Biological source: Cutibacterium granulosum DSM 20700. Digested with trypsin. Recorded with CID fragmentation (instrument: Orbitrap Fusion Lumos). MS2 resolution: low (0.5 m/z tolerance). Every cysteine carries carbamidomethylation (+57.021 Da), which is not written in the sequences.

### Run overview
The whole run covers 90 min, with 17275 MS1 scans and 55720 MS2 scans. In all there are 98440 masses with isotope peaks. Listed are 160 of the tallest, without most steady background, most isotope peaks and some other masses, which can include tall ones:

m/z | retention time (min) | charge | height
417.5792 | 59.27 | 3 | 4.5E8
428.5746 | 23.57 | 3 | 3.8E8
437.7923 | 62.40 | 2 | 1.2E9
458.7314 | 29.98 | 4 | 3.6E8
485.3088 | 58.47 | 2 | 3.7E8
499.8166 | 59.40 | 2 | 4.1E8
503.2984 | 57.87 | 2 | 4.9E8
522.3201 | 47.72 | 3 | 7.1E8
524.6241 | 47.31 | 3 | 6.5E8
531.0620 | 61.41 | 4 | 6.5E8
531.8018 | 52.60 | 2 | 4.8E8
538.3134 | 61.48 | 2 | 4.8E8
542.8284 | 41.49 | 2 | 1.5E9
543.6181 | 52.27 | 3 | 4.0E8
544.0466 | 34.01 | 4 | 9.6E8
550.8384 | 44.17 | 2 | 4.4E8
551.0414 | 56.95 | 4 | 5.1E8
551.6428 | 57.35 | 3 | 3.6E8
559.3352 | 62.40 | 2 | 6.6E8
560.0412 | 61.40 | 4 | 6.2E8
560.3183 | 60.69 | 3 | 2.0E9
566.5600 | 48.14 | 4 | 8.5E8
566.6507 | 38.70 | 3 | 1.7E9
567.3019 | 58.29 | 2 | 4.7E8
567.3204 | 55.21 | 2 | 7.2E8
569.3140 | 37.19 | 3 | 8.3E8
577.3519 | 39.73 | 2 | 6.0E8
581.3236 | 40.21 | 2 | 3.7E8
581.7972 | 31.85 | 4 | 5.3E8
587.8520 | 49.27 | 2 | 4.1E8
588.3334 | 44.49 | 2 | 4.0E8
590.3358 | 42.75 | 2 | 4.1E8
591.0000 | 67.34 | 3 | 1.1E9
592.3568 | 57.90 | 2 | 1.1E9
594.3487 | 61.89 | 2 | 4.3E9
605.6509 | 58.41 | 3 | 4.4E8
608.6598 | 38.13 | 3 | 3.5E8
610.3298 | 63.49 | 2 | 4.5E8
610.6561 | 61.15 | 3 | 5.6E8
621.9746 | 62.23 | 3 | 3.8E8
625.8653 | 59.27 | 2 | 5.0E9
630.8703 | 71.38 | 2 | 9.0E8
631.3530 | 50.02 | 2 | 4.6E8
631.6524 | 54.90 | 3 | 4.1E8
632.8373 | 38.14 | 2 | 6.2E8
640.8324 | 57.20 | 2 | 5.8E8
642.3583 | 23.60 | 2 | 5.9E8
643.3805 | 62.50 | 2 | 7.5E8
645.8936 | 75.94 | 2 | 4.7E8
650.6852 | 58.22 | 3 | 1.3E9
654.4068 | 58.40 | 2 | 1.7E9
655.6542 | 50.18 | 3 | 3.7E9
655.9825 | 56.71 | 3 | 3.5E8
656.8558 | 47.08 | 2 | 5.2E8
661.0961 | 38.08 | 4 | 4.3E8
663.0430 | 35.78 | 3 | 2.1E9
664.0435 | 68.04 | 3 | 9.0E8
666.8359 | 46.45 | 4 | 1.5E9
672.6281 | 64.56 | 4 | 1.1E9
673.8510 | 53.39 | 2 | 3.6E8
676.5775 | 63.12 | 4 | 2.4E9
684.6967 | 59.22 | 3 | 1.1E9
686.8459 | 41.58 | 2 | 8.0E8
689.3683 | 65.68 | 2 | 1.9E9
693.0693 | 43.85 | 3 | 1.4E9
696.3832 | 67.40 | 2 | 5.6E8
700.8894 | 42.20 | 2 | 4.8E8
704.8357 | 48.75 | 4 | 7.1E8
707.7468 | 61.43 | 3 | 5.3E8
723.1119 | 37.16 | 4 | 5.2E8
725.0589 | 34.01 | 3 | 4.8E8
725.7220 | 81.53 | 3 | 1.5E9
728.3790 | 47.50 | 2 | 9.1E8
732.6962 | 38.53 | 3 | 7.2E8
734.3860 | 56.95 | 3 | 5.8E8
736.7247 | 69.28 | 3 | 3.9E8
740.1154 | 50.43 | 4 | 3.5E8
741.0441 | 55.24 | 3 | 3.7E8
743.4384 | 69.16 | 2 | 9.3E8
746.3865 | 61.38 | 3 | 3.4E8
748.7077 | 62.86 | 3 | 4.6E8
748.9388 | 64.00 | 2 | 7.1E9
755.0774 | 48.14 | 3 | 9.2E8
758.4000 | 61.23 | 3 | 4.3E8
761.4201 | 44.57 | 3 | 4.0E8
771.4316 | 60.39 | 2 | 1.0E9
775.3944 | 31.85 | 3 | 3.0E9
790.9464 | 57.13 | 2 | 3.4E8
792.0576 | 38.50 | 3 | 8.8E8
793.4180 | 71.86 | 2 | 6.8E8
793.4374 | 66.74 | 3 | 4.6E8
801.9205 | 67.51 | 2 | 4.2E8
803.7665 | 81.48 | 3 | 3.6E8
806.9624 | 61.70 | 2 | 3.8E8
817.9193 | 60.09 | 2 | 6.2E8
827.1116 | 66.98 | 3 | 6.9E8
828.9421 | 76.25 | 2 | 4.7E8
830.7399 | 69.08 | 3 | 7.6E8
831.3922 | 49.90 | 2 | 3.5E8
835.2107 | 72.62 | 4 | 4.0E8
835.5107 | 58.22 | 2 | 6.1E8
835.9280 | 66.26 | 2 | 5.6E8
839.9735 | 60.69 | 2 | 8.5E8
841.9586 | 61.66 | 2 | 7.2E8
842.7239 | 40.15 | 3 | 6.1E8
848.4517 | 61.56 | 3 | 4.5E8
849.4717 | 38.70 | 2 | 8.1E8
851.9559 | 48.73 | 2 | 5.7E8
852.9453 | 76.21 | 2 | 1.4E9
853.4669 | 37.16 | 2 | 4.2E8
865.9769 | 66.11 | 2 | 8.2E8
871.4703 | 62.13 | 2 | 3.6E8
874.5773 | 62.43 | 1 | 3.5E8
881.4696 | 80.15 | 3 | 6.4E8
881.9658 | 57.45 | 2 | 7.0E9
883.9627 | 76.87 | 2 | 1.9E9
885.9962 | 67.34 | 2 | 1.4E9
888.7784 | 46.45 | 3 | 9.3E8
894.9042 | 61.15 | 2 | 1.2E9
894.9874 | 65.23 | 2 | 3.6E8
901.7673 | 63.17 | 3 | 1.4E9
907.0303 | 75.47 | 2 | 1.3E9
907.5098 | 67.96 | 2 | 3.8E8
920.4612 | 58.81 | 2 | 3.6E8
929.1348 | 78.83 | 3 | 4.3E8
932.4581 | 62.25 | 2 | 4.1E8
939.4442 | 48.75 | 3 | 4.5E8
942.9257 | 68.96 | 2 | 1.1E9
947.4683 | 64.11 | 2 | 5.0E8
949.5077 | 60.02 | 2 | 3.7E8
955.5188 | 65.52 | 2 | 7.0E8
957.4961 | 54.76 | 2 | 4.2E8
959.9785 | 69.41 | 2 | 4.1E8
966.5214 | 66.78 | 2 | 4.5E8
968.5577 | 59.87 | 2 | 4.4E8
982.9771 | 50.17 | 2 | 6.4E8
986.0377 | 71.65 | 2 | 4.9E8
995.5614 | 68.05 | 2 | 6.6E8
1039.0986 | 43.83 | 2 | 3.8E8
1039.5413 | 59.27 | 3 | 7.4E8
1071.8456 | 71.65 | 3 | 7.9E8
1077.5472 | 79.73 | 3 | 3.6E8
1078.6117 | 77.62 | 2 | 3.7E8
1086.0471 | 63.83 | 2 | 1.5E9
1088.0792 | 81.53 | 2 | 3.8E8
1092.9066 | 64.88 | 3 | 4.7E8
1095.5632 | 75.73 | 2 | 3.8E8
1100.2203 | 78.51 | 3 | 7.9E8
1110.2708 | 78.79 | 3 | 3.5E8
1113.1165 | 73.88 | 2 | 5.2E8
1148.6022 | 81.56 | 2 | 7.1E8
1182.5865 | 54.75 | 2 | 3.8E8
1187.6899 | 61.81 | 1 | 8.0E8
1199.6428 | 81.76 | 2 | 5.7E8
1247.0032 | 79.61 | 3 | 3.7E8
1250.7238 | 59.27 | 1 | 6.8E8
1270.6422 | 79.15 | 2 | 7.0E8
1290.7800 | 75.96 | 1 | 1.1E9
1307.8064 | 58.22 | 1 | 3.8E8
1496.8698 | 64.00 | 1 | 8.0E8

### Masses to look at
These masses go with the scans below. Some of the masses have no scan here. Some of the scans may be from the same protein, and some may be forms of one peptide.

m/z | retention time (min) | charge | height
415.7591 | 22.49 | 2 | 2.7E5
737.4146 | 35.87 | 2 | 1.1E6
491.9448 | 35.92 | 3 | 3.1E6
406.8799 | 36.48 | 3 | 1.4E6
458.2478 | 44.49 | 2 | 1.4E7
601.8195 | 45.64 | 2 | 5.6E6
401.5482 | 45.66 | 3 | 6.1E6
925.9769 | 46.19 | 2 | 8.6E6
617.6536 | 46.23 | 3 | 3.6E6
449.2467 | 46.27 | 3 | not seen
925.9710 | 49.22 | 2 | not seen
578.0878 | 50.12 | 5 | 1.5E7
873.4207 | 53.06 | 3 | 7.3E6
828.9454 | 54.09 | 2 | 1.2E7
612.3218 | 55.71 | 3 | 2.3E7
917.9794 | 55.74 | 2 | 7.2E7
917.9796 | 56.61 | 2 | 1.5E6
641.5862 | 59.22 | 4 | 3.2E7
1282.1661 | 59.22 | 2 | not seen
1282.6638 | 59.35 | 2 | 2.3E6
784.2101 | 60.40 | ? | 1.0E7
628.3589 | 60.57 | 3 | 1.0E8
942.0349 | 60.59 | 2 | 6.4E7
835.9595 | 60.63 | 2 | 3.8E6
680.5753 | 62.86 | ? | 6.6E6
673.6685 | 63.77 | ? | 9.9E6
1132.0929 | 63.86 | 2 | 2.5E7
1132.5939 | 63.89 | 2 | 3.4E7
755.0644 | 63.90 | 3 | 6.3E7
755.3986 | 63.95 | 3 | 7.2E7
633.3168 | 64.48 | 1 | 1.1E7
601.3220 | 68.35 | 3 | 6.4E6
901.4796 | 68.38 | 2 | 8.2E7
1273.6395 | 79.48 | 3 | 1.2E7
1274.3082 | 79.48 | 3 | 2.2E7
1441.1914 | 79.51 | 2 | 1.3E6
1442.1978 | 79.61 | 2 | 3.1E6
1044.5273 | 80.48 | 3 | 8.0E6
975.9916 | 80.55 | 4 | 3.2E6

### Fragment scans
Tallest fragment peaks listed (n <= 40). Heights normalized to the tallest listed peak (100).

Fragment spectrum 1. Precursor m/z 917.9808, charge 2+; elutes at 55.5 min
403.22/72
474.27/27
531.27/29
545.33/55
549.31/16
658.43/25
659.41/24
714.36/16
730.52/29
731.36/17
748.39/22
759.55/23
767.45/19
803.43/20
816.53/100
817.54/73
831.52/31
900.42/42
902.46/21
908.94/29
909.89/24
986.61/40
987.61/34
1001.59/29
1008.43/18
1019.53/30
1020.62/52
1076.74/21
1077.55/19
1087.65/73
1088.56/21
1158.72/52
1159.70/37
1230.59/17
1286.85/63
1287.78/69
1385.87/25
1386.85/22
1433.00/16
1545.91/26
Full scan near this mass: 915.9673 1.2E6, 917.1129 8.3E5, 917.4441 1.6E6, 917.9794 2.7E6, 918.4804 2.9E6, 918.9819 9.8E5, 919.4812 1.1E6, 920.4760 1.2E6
Candidate: YGGATVGAATAVGTIAAMPR
Assignment confidence: 99%
Ion assignments:
  403.22 y3
  474.27 y4
  531.27 b6-H2O
  545.33 y5
  549.31 b6
  658.43 y6
  730.52 b9-H2O
  731.36 b9-H2O isotope
  748.39 b9
  759.55 y7
  816.53 y8
  831.52 b10-H2O
  902.46 b11-H2O
  908.94 precursor-H2O^2
  986.61 y10
  1001.59 b12-H2O
  1019.53 b12
  1076.74 b13
  1087.65 y11
  1088.56 y11 isotope
  1158.72 y12
  1159.70 y12 isotope
  1286.85 y14
  1385.87 y15
  1386.85 y15 isotope
  1545.91 b18-H2O

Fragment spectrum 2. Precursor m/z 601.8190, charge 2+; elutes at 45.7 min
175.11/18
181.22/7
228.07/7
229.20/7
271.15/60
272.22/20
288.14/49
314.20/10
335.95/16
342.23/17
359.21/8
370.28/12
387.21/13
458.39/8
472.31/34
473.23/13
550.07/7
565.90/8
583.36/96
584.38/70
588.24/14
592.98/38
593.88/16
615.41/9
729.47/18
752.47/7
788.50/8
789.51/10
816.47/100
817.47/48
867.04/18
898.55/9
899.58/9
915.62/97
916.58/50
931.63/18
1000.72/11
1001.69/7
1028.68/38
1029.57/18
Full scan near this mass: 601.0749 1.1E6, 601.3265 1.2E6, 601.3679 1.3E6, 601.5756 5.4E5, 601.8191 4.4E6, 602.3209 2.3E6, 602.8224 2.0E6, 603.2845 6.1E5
Candidate: MRVPMNWLR
Assignment confidence: 99%
Ion assignments:
  175.11 y1
  271.15 b2-NH3 or y2-NH3
  288.14 y2 or b2
  359.21 a3
  370.28 b3-NH3
  387.21 b3
  588.24 y4
  592.98 precursor-H2O^2
  615.41 b5
  729.47 b6
  816.47 y6
  817.47 y6 isotope
  898.55 y7-NH3 or b7-NH3
  915.62 y7
  916.58 y7 isotope
  1028.68 b8
  1029.57 b8 isotope

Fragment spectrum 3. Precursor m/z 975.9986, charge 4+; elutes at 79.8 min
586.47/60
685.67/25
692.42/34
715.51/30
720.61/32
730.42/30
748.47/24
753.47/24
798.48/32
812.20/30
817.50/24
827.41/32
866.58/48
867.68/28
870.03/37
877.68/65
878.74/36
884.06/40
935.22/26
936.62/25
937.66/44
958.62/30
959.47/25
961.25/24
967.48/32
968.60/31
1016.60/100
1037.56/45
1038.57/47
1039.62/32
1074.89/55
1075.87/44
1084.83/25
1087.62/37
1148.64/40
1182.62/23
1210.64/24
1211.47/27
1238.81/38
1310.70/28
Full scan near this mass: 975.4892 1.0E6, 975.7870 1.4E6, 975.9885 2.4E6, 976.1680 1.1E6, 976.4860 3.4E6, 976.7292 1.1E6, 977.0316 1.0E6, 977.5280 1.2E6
Candidate: unidentified

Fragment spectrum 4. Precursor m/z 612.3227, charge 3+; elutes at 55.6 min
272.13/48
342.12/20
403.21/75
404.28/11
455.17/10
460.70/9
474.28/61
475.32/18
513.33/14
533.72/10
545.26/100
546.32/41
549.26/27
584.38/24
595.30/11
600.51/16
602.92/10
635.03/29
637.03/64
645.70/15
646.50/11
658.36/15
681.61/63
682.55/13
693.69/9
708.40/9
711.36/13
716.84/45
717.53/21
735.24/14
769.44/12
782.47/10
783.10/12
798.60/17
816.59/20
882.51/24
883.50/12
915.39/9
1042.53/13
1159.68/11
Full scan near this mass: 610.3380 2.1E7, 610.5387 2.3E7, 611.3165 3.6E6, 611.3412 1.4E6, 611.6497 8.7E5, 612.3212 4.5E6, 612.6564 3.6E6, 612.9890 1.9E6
Same neutral mass as scan 1, in a different charge state and at about the same time. Recurring here: scan 1's b6, y3, y4, y5 and y6.
Candidate: YGGATVGAATAVGTIAAMPR
Assignment confidence: 90%
Ion assignments:
  272.13 y2
  403.21 y3
  404.28 y3 isotope
  460.70 b11^2
  474.28 y4
  475.32 y4 isotope
  545.26 y5
  546.32 y5 isotope
  549.26 b6
  635.03 y14-H2O^2
  637.03 b15-H2O^2
  645.70 b15^2
  658.36 y6
  681.61 b16^2
  693.69 y15^2
  716.84 b17^2
  782.47 b18^2
  915.39 y9

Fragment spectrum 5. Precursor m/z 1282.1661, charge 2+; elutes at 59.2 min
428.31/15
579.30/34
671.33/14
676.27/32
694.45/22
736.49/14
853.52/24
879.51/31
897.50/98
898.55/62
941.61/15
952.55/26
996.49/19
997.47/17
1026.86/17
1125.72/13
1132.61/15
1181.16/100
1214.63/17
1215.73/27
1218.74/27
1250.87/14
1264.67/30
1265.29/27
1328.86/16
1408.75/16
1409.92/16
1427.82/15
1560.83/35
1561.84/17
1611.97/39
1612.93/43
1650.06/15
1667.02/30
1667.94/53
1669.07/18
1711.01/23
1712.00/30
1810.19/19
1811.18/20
Candidate: AGGEVSGPVVVGQVLSMVPESHKN(deam)GK
Assignment confidence: 80%
Ion assignments:
  671.33 y6
  736.49 b9-H2O
  853.52 b10
  879.51 y8-H2O
  897.50 y8
  898.55 y8 isotope
  952.55 b11
  996.49 y9
  1214.63 y11
  1218.74 b14-H2O
  1611.97 y15
  1612.93 y15 isotope
  1667.02 b18
  1711.01 y16
  1712.00 y16 isotope
  1810.19 y17
  1811.18 y17 isotope

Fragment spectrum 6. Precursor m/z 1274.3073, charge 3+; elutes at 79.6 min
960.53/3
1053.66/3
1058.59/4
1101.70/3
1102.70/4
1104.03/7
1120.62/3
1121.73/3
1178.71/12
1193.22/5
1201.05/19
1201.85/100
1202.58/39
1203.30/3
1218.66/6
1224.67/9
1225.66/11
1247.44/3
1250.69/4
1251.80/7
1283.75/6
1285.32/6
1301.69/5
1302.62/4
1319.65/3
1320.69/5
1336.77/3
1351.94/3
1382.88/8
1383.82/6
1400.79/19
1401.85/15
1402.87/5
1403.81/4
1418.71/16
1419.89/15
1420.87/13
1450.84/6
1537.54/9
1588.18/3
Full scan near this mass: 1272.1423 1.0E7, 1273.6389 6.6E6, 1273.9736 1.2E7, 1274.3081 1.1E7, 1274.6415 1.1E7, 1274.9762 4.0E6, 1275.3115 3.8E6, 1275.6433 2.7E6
Candidate: SGVTVTAMGDSLSLVPPTWRPDLVDPFDYVEEVAR as its M+2 isotope
Assignment confidence: 60%
Ion assignments:
  1053.66 y17^2
  1104.03 y18^2
  1178.71 a13
  1201.05 y20^2
  1224.67 y10
  1225.66 y33^3
  1250.69 y21^2
  1301.69 b14-H2O
  1302.62 b14-H2O isotope
  1319.65 b14
  1400.79 b15-H2O
  1401.85 b15-H2O isotope
  1418.71 b15
  1419.89 b15 isotope
  1450.84 y25^2

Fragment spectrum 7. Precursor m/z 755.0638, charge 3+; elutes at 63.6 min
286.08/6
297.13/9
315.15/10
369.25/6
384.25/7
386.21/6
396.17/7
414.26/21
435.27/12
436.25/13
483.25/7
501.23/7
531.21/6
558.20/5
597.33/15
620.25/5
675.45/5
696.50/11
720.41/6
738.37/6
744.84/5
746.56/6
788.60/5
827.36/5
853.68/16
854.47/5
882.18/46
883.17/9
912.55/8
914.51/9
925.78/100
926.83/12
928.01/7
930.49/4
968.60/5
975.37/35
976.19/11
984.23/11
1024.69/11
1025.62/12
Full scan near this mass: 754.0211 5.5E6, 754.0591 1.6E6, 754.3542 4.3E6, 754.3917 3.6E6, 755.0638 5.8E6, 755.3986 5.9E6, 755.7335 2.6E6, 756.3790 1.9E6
Candidate: AGGEVSGPVVVGQVLSMVPESHK
Assignment confidence: 90%
Ion assignments:
  297.13 b4-H2O
  315.15 b4
  386.21 a5
  396.17 b5-H2O
  414.26 b5
  501.23 b6
  558.20 b7
  597.33 y5
  675.45 b15^2
  696.50 y6
  746.56 y14-H2O^2
  827.36 y7
  853.68 y16^2
  882.18 y17^2
  914.51 y8
  925.78 y18^2
  975.37 y19^2

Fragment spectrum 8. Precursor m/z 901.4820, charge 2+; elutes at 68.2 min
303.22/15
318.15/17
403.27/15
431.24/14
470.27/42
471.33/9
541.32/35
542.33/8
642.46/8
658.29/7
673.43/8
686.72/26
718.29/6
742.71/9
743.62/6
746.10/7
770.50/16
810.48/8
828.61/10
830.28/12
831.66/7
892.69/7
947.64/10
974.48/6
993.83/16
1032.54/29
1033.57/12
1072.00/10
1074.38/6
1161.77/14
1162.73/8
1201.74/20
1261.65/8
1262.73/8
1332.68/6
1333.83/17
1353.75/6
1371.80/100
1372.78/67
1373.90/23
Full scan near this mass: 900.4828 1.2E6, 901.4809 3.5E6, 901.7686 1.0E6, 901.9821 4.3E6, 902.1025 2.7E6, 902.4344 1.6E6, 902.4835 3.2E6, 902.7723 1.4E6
Candidate: FVALPLEGFDATAPTPR
Assignment confidence: 99%
Ion assignments:
  318.15 b3
  403.27 a4
  431.24 b4
  470.27 y4
  471.33 y4 isotope
  541.32 y5
  542.33 y5 isotope
  642.46 y6
  686.72 y13^2
  770.50 b7
  810.48 y8-H2O
  892.69 precursor-H2O^2
  974.48 b9
  1032.54 y10
  1033.57 y10 isotope
  1161.77 y11
  1162.73 y11 isotope
  1261.65 b12
  1262.73 b12 isotope
  1332.68 b13
  1353.75 y13-H2O
  1371.80 y13
  1372.78 y13 isotope

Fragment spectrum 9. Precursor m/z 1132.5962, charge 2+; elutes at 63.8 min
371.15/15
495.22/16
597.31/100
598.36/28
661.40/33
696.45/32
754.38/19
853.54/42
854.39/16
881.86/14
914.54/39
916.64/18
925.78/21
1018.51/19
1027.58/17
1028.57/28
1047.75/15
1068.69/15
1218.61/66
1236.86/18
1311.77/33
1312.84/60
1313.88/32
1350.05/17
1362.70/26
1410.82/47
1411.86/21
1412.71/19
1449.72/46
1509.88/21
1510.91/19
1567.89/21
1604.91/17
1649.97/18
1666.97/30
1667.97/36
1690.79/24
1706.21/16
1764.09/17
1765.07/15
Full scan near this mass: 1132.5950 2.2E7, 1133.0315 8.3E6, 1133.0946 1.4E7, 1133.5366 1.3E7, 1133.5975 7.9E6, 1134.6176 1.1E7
Candidate: AGGEVSGPVVVGQVLSMVPESHK as its M+1 isotope
Assignment confidence: 99%
Ion assignments:
  371.15 y3
  597.31 y5
  598.36 y5 isotope
  696.45 y6
  754.38 b9
  853.54 b10
  854.39 b10 isotope
  914.54 y8
  916.64 y18-H2O^2
  925.78 y18^2
  1027.58 y9
  1236.86 b14
  1311.77 y12
  1410.82 y13
  1411.86 y13 isotope
  1509.88 y14
  1510.91 y14 isotope
  1567.89 b17
  1649.97 b18-NH3
  1666.97 b18
  1667.97 b18 isotope
  1764.09 b19
  1765.07 b19 isotope

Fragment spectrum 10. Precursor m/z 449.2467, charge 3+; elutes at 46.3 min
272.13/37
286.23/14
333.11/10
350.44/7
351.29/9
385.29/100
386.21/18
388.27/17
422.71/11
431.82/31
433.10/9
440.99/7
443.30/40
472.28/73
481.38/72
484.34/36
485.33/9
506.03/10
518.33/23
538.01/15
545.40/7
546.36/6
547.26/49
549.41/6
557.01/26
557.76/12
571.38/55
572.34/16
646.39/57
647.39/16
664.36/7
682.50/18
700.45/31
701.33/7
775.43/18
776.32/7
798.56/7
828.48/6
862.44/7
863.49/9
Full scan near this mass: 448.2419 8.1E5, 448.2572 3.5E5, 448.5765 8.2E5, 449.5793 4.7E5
Candidate: RGFDAVESVLPR
Assignment confidence: 99%
Ion assignments:
  272.13 y2
  286.23 y5^2
  385.29 y3
  386.21 y3 isotope
  388.27 b7^2
  422.71 b8-H2O^2
  431.82 b8^2
  443.30 precursor-H2O^3
  472.28 b9-H2O^2
  481.38 b9^2
  484.34 y4
  485.33 y4 isotope
  538.01 b10^2
  547.26 b5
  571.38 y5
  572.34 y5 isotope
  646.39 b6
  647.39 b6 isotope
  700.45 y6
  701.33 y6 isotope
  775.43 b7
  776.32 b7 isotope
  862.44 b8

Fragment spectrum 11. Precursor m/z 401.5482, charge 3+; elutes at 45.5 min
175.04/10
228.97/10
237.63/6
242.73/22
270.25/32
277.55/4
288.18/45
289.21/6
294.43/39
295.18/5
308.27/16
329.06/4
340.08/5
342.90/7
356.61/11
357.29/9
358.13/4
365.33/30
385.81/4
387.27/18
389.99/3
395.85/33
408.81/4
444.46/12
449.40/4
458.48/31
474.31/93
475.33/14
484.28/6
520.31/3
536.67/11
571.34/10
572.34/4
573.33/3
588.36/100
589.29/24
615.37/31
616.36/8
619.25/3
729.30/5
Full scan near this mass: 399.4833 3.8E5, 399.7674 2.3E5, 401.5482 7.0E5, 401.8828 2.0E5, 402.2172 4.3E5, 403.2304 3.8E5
Same neutral mass as scan 2, at another charge and at about the same time. Recurring here: scan 2's b3, b5, b6, y1 and y4.
Candidate: MRVPMNWLR
Assignment confidence: 99%
Ion assignments:
  175.04 y1
  237.63 y3^2
  242.73 b4^2
  270.25 y2-H2O
  288.18 y2 or b2
  294.43 y4^2
  308.27 b5^2
  356.61 b6-H2O^2 or b6-NH3^2
  365.33 b6^2
  387.27 b3
  395.85 precursor-H2O^3
  408.81 y6^2
  458.48 y7^2 or b7^2
  474.31 y3
  475.33 y3 isotope
  484.28 b4
  536.67 y8^2
  571.34 y4-NH3
  572.34 y4-NH3 isotope
  588.36 y4
  589.29 y4 isotope
  615.37 b5
  616.36 b5 isotope
  729.30 b6

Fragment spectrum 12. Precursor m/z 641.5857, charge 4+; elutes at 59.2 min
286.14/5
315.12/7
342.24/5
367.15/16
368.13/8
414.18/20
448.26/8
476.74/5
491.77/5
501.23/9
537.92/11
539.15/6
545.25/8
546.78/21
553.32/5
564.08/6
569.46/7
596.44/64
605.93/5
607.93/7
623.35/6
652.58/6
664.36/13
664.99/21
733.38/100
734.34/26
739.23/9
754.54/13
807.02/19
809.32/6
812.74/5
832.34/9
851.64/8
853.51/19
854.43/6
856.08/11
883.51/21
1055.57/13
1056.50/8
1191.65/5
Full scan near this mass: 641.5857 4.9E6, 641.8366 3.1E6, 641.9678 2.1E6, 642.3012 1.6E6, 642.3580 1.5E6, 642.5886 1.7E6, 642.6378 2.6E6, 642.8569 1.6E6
Against scan 7, this peptide measures about 300.14 Da heavier. Shared peaks include that scan's b4, b5 and b6.
Candidate: AGGEVSGPVVVGQVLSMVPESHKN(deam)GK
Assignment confidence: 70%
Ion assignments:
  315.12 b4
  414.18 b5
  501.23 b6
  537.92 y15^3
  569.46 b13^2
  607.93 y11^2
  664.36 y12^2
  812.74 y24^3
  853.51 b10
  854.43 b10 isotope
  856.08 y16^2

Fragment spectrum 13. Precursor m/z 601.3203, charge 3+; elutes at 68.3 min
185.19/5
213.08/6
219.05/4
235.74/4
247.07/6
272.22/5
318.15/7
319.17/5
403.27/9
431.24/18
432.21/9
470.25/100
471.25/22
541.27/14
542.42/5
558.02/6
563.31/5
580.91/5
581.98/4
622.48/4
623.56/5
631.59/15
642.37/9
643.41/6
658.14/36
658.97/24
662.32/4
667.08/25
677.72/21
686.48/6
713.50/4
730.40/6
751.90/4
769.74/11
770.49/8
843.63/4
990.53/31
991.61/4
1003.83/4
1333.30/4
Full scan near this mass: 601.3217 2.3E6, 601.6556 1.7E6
Same neutral mass as scan 8, at another charge and at about the same time. The peaks in common include scan 8's b3, b4, y4, y5, y6 and y13^2.
Candidate: FVALPLEGFDATAPTPR
Assignment confidence: 99%
Ion assignments:
  219.05 a2
  235.74 y4^2
  247.07 b2
  272.22 y2
  318.15 b3
  403.27 a4
  431.24 b4
  470.25 y4
  471.25 y4 isotope
  541.27 y5
  542.42 y5 isotope
  580.91 b11^2
  622.48 b12-H2O^2
  631.59 b12^2
  642.37 y6
  658.14 b13-H2O^2
  667.08 b13^2
  677.72 y13-NH3^2 or y13-H2O^2
  686.48 y13^2
  713.50 y7
  769.74 y15-H2O^2 or y15-NH3^2

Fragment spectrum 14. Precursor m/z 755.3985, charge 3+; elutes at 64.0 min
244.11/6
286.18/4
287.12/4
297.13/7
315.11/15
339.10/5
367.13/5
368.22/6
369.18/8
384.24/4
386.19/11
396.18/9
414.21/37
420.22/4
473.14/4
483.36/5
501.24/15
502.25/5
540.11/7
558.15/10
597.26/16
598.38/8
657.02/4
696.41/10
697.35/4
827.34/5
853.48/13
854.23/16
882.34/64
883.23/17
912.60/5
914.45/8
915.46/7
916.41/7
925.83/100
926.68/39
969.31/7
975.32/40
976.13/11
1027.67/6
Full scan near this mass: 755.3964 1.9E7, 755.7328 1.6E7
Candidate: AGGEVSGPVVVGQVLSMVPESHK as its M+1 isotope
Assignment confidence: 75%
Alternative assignments: AGGEVSGPVVVGQ(deam)VLSMVPESHK (confidence 15%)
Either deamidation, or the instrument picked a heavier isotope.
Ion assignments under the best match:
  287.12 a4
  297.13 b4-H2O
  315.11 b4
  386.19 a5
  396.18 b5-H2O
  414.21 b5
  501.24 b6
  502.25 b6 isotope
  558.15 b7
  597.26 y5
  598.38 y5 isotope
  696.41 y6
  697.35 y6 isotope
  827.34 y7
  853.48 b10 or y16^2
  882.34 b19^2 or y17^2
  914.45 y8
  925.83 y18^2
  975.32 y19^2
  1027.67 y9

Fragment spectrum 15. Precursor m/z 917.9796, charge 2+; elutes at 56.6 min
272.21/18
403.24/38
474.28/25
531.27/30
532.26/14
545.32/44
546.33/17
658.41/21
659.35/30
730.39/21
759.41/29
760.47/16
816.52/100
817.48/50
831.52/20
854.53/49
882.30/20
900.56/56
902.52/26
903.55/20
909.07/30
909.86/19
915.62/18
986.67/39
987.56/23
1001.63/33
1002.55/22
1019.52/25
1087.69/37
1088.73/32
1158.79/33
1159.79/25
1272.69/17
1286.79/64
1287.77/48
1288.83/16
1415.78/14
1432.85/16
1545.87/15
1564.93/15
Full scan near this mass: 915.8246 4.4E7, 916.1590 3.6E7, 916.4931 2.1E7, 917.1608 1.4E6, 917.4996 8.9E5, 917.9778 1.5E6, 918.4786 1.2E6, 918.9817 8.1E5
Same neutral mass as scan 4, at another charge. The peaks in common include that scan's y2, y3, y4, y5, y6 and y9.
Candidate: YGGATVGAATAVGTIAAMPR
Assignment confidence: 99%
Ion assignments:
  272.21 y2
  403.24 y3
  474.28 y4
  531.27 b6-H2O
  532.26 b6-H2O isotope
  545.32 y5
  546.33 y5 isotope
  658.41 y6
  659.35 b8-H2O
  730.39 b9-H2O
  759.41 y7
  760.47 y7 isotope
  816.52 y8
  817.48 y8 isotope
  831.52 b10-H2O
  902.52 b11-H2O
  909.07 precursor-H2O^2
  915.62 y9
  986.67 y10
  987.56 y10 isotope
  1001.63 b12-H2O
  1002.55 b12-H2O isotope
  1019.52 b12
  1087.69 y11
  1088.73 y11 isotope
  1158.79 y12
  1159.79 y12 isotope
  1272.69 b15-H2O
  1286.79 y14
  1287.77 y14 isotope
  1415.78 b17-NH3
  1432.85 b17
  1545.87 b18-H2O

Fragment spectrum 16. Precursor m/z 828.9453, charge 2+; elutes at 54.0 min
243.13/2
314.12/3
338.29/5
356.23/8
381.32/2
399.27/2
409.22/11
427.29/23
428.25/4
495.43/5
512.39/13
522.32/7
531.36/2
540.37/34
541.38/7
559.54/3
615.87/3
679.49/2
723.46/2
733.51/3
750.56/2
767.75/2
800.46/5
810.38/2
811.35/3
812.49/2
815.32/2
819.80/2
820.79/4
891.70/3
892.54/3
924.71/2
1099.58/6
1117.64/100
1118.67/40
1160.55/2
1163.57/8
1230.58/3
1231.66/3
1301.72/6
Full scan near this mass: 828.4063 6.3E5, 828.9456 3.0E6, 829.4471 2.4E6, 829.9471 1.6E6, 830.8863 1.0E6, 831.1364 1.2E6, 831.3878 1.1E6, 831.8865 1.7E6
Candidate: ELIALPEGTTTADVAR
Assignment confidence: 90%
Ion assignments:
  243.13 b2
  338.29 b3-H2O
  356.23 b3
  399.27 a4
  409.22 b4-H2O
  427.29 b4
  428.25 b4 isotope
  512.39 a5
  522.32 b5-H2O
  531.36 y5
  540.37 b5
  541.38 b5 isotope
  559.54 y11^2
  615.87 y12^2
  733.51 y7
  924.71 b9
  1099.58 y11-H2O
  1117.64 y11
  1118.67 y11 isotope
  1230.58 y12
  1301.72 y13

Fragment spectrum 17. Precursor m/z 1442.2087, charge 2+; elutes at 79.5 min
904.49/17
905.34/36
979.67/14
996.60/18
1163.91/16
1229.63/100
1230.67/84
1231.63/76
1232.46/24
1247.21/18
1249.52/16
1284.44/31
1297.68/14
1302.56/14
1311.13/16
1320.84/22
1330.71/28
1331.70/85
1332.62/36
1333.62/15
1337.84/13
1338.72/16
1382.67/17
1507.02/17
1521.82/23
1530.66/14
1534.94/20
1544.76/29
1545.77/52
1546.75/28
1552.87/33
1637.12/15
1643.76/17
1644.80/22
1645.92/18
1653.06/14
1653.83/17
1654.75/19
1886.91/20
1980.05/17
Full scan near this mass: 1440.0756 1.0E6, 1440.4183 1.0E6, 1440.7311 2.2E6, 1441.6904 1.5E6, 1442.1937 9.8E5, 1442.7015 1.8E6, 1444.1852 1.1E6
Candidate: TILDIPEDVLEVDVTPDIGYCMSMR as its M+2 isotope
Assignment confidence: 75%
Ion assignments:
  904.49 y7
  996.60 b9
  1163.91 y20^2
  1229.63 y10
  1230.67 y10 isotope
  1330.71 y11
  1337.84 b12
  1544.76 y13
  1643.76 y14
  1653.06 b15

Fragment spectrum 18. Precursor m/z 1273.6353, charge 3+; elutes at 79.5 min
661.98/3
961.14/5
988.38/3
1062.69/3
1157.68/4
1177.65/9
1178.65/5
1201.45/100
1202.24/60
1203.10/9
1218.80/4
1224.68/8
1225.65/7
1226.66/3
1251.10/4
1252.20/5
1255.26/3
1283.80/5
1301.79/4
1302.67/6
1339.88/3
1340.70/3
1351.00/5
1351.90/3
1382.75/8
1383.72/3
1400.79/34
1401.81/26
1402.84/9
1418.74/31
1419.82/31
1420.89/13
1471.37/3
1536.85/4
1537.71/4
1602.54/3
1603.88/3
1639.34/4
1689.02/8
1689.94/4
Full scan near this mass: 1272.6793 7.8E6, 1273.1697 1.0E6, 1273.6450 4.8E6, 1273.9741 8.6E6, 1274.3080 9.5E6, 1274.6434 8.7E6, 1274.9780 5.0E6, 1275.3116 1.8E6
Candidate: SGVTVTAMGDSLSLVPPTWRPDLVDPFDYVEEVAR
Assignment confidence: 60%
Ion assignments:
  988.38 b11-H2O
  1201.45 y20^2
  1224.68 y10
  1225.65 y10 isotope
  1351.00 y23^2
  1400.79 b15-H2O
  1401.81 b15-H2O isotope
  1418.74 b15
  1419.82 b15 isotope
  1536.85 y27^2
  1602.54 y28^2

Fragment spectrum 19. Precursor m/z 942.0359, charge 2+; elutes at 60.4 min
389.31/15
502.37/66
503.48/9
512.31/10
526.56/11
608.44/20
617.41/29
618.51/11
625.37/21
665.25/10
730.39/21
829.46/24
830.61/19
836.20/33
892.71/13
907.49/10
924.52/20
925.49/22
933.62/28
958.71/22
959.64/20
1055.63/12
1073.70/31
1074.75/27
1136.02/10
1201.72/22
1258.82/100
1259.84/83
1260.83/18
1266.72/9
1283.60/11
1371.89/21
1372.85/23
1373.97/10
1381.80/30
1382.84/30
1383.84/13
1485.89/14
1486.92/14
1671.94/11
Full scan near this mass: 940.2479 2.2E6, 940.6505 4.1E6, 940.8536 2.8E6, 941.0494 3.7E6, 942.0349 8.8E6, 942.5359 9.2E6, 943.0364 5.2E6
Candidate: VLGQNIGKDEVIDILTR
Assignment confidence: 99%
Ion assignments:
  389.31 y3
  502.37 y4
  503.48 y4 isotope
  512.31 b5
  608.44 b6-NH3
  617.41 y5
  618.51 y5 isotope
  625.37 b6
  665.25 b7-NH3
  730.39 y6
  829.46 y7
  836.20 y15^2
  892.71 y16^2
  907.49 b9-H2O
  925.49 b9
  958.71 y8
  1055.63 y9-H2O
  1073.70 y9
  1201.72 y10
  1258.82 y11
  1259.84 y11 isotope
  1266.72 b12
  1371.89 y12
  1381.80 b13
  1382.84 b13 isotope
  1485.89 y13
  1486.92 y13 isotope

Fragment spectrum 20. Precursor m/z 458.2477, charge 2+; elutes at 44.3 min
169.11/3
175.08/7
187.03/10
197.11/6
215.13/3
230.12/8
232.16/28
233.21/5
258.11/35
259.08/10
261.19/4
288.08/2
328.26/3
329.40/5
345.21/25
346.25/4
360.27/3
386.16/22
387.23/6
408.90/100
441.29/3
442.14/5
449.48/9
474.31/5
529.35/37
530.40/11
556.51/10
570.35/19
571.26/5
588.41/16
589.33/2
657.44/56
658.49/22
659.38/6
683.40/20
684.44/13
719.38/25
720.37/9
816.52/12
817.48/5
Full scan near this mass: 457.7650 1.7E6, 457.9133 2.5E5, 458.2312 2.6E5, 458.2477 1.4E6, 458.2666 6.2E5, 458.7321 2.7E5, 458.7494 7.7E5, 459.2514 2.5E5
Against scan 11, this peptide measures about 287.14 Da lighter. The peaks in common include that scan's y1, y3, y4 and y6^2. Moved by the same mass: scan 11's b4 to 197.11 (b2 here), b5 to 328.26 (b3 here), b6 to 442.14 (b4 here).
Candidate: VPMNWLR
Assignment confidence: 95%
Ion assignments:
  169.11 a2
  175.08 y1
  197.11 b2
  288.08 y2
  328.26 b3
  360.27 y5^2
  408.90 y6^2
  442.14 b4
  449.48 precursor-H2O^2
  474.31 y3
  570.35 y4-H2O
  588.41 y4
  589.33 y4 isotope
  719.38 y5
  720.37 y5 isotope
  816.52 y6
  817.48 y6 isotope

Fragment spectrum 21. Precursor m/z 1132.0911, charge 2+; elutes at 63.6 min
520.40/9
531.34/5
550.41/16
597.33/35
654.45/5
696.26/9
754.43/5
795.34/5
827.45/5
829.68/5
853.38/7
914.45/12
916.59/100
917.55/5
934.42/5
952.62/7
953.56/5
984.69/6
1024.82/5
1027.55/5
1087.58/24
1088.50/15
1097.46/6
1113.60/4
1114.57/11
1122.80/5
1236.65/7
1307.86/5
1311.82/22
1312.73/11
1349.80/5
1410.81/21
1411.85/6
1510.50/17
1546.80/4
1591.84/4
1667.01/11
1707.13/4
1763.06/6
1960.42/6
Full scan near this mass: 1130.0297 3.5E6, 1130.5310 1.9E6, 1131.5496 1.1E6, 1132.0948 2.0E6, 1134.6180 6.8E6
The same neutral mass as scan 7, in a different charge state and at about the same time. Recurring here: scan 7's y5, y6, y7 and y8.
Candidate: AGGEVSGPVVVGQVLSMVPESHK
Assignment confidence: 90%
Ion assignments:
  597.33 y5
  696.26 y6
  754.43 b9
  827.45 y7
  853.38 b10
  914.45 y8
  916.59 y18-H2O^2
  934.42 b11-H2O
  952.62 b11
  953.56 b11 isotope
  1027.55 y9
  1087.58 y22-H2O^2
  1311.82 y12
  1312.73 y12 isotope
  1349.80 b15
  1410.81 y13
  1411.85 y13 isotope
  1591.84 y15-NH3
  1667.01 b18
  1763.06 y17

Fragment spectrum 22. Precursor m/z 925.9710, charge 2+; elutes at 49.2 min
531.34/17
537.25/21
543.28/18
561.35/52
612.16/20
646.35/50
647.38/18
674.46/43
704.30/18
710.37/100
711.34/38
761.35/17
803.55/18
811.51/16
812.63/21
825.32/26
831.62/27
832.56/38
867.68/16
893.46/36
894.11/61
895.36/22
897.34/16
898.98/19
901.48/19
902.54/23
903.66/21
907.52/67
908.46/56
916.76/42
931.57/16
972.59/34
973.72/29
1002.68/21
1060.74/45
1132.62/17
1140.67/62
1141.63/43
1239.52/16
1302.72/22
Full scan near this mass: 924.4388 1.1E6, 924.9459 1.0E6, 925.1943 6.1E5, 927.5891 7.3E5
Against scan 1, this peptide measures about 15.98 Da heavier. Shifted by that mass: scan 1's y5 to 561.35, y6 to 674.46, y8 to 832.56, y10 to 1002.68, y14 to 1302.72.
Candidate: YGGATVGAATAVGTIAAM(ox)PR
Assignment confidence: 90%
Ion assignments:
  531.34 b6-H2O
  543.28 y5-H2O or y11-H2O^2
  561.35 y5
  674.46 y6
  832.56 y8
  902.54 b11-H2O
  916.76 precursor-H2O^2
  931.57 y9
  1002.68 y10
  1302.72 y14

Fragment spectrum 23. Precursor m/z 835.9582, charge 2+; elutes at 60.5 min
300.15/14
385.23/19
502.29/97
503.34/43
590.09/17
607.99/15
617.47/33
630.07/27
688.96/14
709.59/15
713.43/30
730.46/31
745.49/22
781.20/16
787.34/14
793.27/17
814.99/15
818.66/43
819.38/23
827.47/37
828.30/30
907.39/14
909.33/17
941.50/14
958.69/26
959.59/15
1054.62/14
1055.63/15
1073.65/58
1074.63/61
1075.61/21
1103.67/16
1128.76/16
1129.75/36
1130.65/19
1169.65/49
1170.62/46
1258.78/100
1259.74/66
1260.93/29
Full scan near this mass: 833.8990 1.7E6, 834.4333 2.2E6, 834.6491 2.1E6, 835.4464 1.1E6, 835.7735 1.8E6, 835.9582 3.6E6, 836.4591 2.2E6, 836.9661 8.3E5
Compared with scan 19, this peptide measures about 212.16 Da lighter. Recurring here: that scan's y4, y5, y6, y8, y9 and y11. Shifted by that mass: scan 19's b5 to 300.15 (b3 here), b9 to 713.43 (b7 here), b12 to 1054.62 (b10 here), b13 to 1169.65 (b11 here).
Candidate: GQNIGKDEVIDILTR
Assignment confidence: 99%
Ion assignments:
  300.15 b3
  385.23 a4
  502.29 y4
  503.34 y4 isotope
  617.47 y5
  630.07 y11^2
  713.43 b7
  730.46 y6
  941.50 b9
  958.69 y8
  959.59 y8 isotope
  1054.62 b10
  1055.63 y9-H2O
  1073.65 y9
  1169.65 b11
  1258.78 y11
  1259.74 y11 isotope

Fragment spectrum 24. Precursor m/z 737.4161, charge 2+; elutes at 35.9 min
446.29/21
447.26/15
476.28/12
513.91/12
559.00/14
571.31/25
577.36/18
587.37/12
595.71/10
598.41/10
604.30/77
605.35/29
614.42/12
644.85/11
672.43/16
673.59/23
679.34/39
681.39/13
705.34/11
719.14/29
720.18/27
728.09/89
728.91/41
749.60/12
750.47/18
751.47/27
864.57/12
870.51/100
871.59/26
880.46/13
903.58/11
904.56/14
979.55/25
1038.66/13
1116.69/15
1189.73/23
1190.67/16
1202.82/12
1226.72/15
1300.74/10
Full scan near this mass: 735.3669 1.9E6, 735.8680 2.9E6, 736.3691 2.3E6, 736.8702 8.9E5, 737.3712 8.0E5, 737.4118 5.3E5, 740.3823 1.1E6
Candidate: KRGFDAVESVLPR
Assignment confidence: 90%
Ion assignments:
  571.31 y5
  587.37 b5-NH3
  604.30 b5
  605.35 b5 isotope
  673.59 y12^2
  728.09 precursor-H2O^2
  870.51 y8
  871.59 y8 isotope
  903.58 b8
  1189.73 y11
  1190.67 y11 isotope
  1202.82 b11

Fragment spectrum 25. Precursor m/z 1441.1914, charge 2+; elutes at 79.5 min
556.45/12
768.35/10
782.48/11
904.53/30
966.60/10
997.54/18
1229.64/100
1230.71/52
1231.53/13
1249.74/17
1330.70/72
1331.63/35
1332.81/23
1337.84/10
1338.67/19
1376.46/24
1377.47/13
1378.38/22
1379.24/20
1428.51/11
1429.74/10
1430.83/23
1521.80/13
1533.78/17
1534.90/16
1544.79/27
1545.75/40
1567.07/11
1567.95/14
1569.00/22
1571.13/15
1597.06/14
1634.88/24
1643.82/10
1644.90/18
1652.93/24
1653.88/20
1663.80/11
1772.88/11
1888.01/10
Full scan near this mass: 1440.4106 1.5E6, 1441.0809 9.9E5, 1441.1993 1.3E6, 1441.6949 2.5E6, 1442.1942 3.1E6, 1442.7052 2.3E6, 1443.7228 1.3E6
Candidate: TILDIPEDVLEVDVTPDIGYCMSMR
Assignment confidence: 90%
Ion assignments:
  556.45 b5
  782.48 b7
  904.53 y7
  1229.64 y10
  1230.71 y10 isotope
  1330.70 y11
  1331.63 y11 isotope
  1337.84 b12
  1429.74 y12
  1544.79 y13
  1634.88 b15-H2O
  1643.82 y14
  1652.93 b15
  1653.88 b15 isotope
  1772.88 y15

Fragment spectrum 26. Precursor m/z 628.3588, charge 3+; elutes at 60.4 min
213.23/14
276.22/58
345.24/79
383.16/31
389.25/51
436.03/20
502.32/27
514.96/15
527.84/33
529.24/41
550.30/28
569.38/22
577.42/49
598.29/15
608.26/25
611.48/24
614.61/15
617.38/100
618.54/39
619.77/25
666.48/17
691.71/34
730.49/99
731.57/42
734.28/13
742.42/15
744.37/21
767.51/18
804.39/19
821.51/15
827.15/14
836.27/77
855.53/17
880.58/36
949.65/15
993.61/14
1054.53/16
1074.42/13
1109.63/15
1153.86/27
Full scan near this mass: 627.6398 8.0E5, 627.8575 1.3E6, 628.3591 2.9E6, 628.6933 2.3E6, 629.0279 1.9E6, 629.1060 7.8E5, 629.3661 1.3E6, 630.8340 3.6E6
Same neutral mass as scan 19, at another charge and at about the same time. Shared peaks include that scan's y3, y4, y5, y6 and y15^2.
Candidate: VLGQNIGKDEVIDILTR
Assignment confidence: 90%
Ion assignments:
  213.23 b2
  276.22 y2
  389.25 y3
  502.32 y4
  527.84 b10^2
  577.42 b11^2
  617.38 y5
  618.54 y5 isotope
  691.71 b13^2
  730.49 y6
  731.57 y6 isotope
  804.39 b15^2
  827.15 y15-H2O^2
  836.27 y15^2
  1054.53 b10

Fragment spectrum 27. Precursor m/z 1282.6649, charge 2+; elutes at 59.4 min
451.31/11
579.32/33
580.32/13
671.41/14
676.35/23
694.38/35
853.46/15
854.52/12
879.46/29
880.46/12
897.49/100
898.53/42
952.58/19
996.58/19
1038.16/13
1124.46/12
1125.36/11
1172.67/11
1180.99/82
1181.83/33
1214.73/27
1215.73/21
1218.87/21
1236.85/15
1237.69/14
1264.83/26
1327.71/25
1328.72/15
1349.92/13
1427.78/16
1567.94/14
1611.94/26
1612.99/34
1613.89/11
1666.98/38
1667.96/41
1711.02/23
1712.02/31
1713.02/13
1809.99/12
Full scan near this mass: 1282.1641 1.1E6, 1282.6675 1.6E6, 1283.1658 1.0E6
Candidate: AGGEVSGPVVVGQVLSMVPESHKN(deam)GK as its M+1 isotope
Assignment confidence: 90%
Ion assignments:
  671.41 y6
  853.46 b10
  879.46 y8-H2O
  897.49 y8
  898.53 y8 isotope
  952.58 b11
  996.58 y9
  1180.99 b24^2 or y23-H2O^2
  1214.73 y11
  1215.73 y11 isotope
  1236.85 b14
  1237.69 b14 isotope
  1327.71 y12
  1328.72 y12 isotope
  1349.92 b15
  1567.94 b17
  1611.94 y15
  1666.98 b18
  1667.96 b18 isotope
  1711.02 y16
  1809.99 y17

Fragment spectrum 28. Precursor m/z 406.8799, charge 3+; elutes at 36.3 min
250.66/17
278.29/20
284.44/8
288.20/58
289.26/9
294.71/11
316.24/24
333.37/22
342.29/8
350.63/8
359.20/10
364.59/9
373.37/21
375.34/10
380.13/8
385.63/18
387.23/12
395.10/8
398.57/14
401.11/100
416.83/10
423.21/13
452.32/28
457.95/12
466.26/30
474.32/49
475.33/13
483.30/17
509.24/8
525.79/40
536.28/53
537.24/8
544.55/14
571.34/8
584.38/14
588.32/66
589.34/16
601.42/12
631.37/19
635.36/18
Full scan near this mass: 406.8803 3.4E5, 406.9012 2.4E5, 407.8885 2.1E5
Relative to scan 11, the neutral mass is about 16.00 Da heavier. The peaks in common include that scan's y3, y4, y4^2 and y8^2. Shifted by that mass, divided by the ion's charge: scan 11's b4^2 to 250.66, b5 to 631.37, b5^2 to 316.24, b6^2 to 373.37.
Candidate: M(ox)RVPMNWLR
Assignment confidence: 70%
Alternative assignments: MRVPM(ox)NWLR (confidence 30%)
These differ only in where the modification sits.
Ion assignments under the best match:
  250.66 b4^2
  288.20 y2
  294.71 y4^2
  316.24 b5^2
  373.37 b6^2
  401.11 precursor-H2O^3
  466.26 b7^2
  474.32 y3
  475.33 y3 isotope
  536.28 y8^2
  588.32 y4
  589.34 y4 isotope
  631.37 b5

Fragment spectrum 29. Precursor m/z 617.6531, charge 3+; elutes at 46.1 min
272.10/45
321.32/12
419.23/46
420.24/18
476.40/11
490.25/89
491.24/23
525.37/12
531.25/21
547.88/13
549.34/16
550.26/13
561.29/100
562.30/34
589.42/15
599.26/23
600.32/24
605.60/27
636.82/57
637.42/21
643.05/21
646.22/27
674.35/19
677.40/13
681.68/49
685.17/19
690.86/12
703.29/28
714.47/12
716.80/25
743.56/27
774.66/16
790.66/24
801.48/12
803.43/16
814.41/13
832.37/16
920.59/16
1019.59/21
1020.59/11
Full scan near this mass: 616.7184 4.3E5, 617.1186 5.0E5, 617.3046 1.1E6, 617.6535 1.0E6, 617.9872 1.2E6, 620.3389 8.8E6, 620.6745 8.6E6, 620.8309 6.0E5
Same neutral mass as scan 22, in a different charge state, but 3 min earlier. Shared peaks include scan 22's y5, y6 and y8.
Candidate: YGGATVGAATAVGTIAAM(ox)PR
Assignment confidence: 90%
Ion assignments:
  272.10 y2
  419.23 y3
  420.24 y3 isotope
  490.25 y4
  491.24 y4 isotope
  531.25 b6-H2O
  549.34 b6
  561.29 y5
  562.30 y5 isotope
  589.42 b14^2
  636.82 b15-H2O^2
  674.35 y6
  677.40 b8
  681.68 b16^2
  716.80 b17^2
  790.66 b18^2
  814.41 y8-H2O
  832.37 y8
  920.59 b11
  1019.59 b12
  1020.59 b12 isotope

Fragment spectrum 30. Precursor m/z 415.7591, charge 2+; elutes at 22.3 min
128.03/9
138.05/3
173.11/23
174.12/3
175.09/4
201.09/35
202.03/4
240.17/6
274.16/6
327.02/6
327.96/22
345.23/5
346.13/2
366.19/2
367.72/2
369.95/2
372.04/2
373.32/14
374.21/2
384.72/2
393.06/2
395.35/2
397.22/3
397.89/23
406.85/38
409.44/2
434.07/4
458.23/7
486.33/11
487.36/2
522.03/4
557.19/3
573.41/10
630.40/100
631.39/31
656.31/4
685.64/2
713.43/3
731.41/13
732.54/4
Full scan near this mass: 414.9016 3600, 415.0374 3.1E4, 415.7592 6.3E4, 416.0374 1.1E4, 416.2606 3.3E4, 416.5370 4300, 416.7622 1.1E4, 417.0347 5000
Candidate: VTGSIVVR
Assignment confidence: 99%
Ion assignments:
  173.11 a2
  175.09 y1
  201.09 b2
  240.17 b3-H2O
  274.16 y2
  345.23 b4
  373.32 y3
  374.21 y3 isotope
  406.85 precursor-H2O^2
  458.23 b5
  486.33 y4
  487.36 y4 isotope
  557.19 b6
  573.41 y5
  630.40 y6
  631.39 y6 isotope
  656.31 b7
  713.43 y7-H2O
  731.41 y7
  732.54 y7 isotope

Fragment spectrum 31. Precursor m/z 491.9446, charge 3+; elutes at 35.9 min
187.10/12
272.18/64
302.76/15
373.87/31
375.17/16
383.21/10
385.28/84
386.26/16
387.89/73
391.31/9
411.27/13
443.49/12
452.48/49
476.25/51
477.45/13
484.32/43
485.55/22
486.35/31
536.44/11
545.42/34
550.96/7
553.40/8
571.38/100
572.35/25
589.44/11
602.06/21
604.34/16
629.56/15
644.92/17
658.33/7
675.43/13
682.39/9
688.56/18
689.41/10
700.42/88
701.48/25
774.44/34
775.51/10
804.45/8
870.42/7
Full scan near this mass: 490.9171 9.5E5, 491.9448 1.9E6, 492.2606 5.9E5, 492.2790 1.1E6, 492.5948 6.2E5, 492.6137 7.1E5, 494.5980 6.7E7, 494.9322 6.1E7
The same neutral mass as scan 24, in a different charge state and at about the same time. The peaks in common include that scan's b5, y5 and y8.
Candidate: KRGFDAVESVLPR
Assignment confidence: 99%
Ion assignments:
  272.18 y2
  302.76 b5^2
  385.28 y3
  386.26 y3 isotope
  387.89 b7^2
  391.31 y7-H2O^2
  443.49 b8-H2O^2 or y12-H2O^3
  452.48 b8^2
  484.32 y4
  486.35 precursor-H2O^3
  536.44 b10-H2O^2
  545.42 b10^2
  553.40 y5-H2O
  571.38 y5
  572.35 y5 isotope
  602.06 b11^2
  604.34 b5
  658.33 b6-NH3
  675.43 b6
  682.39 y6-H2O
  700.42 y6
  701.48 y6 isotope
  774.44 b7
  775.51 b7 isotope
  870.42 y8

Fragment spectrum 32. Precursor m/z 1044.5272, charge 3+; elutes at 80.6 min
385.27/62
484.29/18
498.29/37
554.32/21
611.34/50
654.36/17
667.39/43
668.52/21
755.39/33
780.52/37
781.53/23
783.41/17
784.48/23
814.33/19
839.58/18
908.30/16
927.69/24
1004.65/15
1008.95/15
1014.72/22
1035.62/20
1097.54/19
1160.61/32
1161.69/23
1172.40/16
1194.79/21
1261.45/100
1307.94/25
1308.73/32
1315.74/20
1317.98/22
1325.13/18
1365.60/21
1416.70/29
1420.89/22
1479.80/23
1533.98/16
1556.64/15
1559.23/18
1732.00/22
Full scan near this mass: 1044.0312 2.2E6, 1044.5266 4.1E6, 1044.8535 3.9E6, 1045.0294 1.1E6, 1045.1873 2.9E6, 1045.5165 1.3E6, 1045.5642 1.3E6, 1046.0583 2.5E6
Candidate: not identified

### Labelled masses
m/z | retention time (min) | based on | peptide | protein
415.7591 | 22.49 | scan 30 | VTGSIVVR | pheT
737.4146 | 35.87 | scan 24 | KRGFDAVESVLPR | pheT
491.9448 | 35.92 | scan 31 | KRGFDAVESVLPR | pheT
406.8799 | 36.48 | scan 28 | M(ox)RVPMNWLR (site uncertain) | pheT
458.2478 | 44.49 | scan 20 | VPMNWLR | pheT
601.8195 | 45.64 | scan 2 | MRVPMNWLR | pheT
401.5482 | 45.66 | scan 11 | MRVPMNWLR | pheT
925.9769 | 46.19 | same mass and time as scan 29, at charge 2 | YGGATVGAATAVGTIAAM(ox)PR | pheT
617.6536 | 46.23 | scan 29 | YGGATVGAATAVGTIAAM(ox)PR | pheT
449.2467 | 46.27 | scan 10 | RGFDAVESVLPR | pheT
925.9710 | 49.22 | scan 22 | YGGATVGAATAVGTIAAM(ox)PR | pheT
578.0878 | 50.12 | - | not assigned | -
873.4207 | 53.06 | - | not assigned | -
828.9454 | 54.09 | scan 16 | ELIALPEGTTTADVAR | pheT
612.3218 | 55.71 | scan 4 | YGGATVGAATAVGTIAAMPR | pheT
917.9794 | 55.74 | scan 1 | YGGATVGAATAVGTIAAMPR | pheT
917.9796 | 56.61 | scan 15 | YGGATVGAATAVGTIAAMPR | pheT
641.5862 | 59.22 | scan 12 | AGGEVSGPVVVGQVLSMVPESHKN(deam)GK (uncertain) | pheT, if the peptide is right
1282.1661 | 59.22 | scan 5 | AGGEVSGPVVVGQVLSMVPESHKN(deam)GK (uncertain) | pheT, if the peptide is right
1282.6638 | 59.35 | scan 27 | AGGEVSGPVVVGQVLSMVPESHKN(deam)GK as its M+1 isotope | pheT
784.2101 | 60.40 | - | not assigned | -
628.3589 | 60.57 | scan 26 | VLGQNIGKDEVIDILTR | pheT
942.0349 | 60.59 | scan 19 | VLGQNIGKDEVIDILTR | pheT
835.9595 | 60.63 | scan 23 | GQNIGKDEVIDILTR | pheT
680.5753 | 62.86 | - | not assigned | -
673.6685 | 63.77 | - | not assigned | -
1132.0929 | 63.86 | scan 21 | AGGEVSGPVVVGQVLSMVPESHK | pheT
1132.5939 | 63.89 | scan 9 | AGGEVSGPVVVGQVLSMVPESHK as its M+1 isotope | pheT
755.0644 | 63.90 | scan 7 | AGGEVSGPVVVGQVLSMVPESHK | pheT
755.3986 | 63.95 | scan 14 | AGGEVSGPVVVGQVLSMVPESHK as its M+1 isotope (uncertain) | pheT
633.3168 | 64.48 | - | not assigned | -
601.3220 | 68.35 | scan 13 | FVALPLEGFDATAPTPR | pheT
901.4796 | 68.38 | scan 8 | FVALPLEGFDATAPTPR | pheT
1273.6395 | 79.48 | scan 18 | SGVTVTAMGDSLSLVPPTWRPDLVDPFDYVEEVAR (uncertain) | pheT, if the peptide is right
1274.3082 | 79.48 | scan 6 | SGVTVTAMGDSLSLVPPTWRPDLVDPFDYVEEVAR as its M+2 isotope (uncertain) | pheT, if the peptide is right
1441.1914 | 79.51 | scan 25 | TILDIPEDVLEVDVTPDIGYCMSMR | pheT
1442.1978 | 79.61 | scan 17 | TILDIPEDVLEVDVTPDIGYCMSMR as its M+2 isotope (uncertain) | pheT, if the peptide is right
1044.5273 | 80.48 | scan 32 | not assigned | -
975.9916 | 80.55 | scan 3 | not assigned | -

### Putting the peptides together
- Scans 1, 2, 4, 7, 8, 9, 10, 11, 13, 14, 15, 16, 19, 20, 21, 22, 23, 24, 25, 26, 27, 28, 29, 30 and 31: 13 peptides of Phenylalanine--tRNA ligase beta subunit (pheT, A0A9X5LWX0). These scans cover residues 1-25, 40-65, 173-197, 249-265, 305-312, 416-435, 446-462 and 498-510 of its 850 residues. Scans 5, 6, 12, 17 and 18 may belong here too.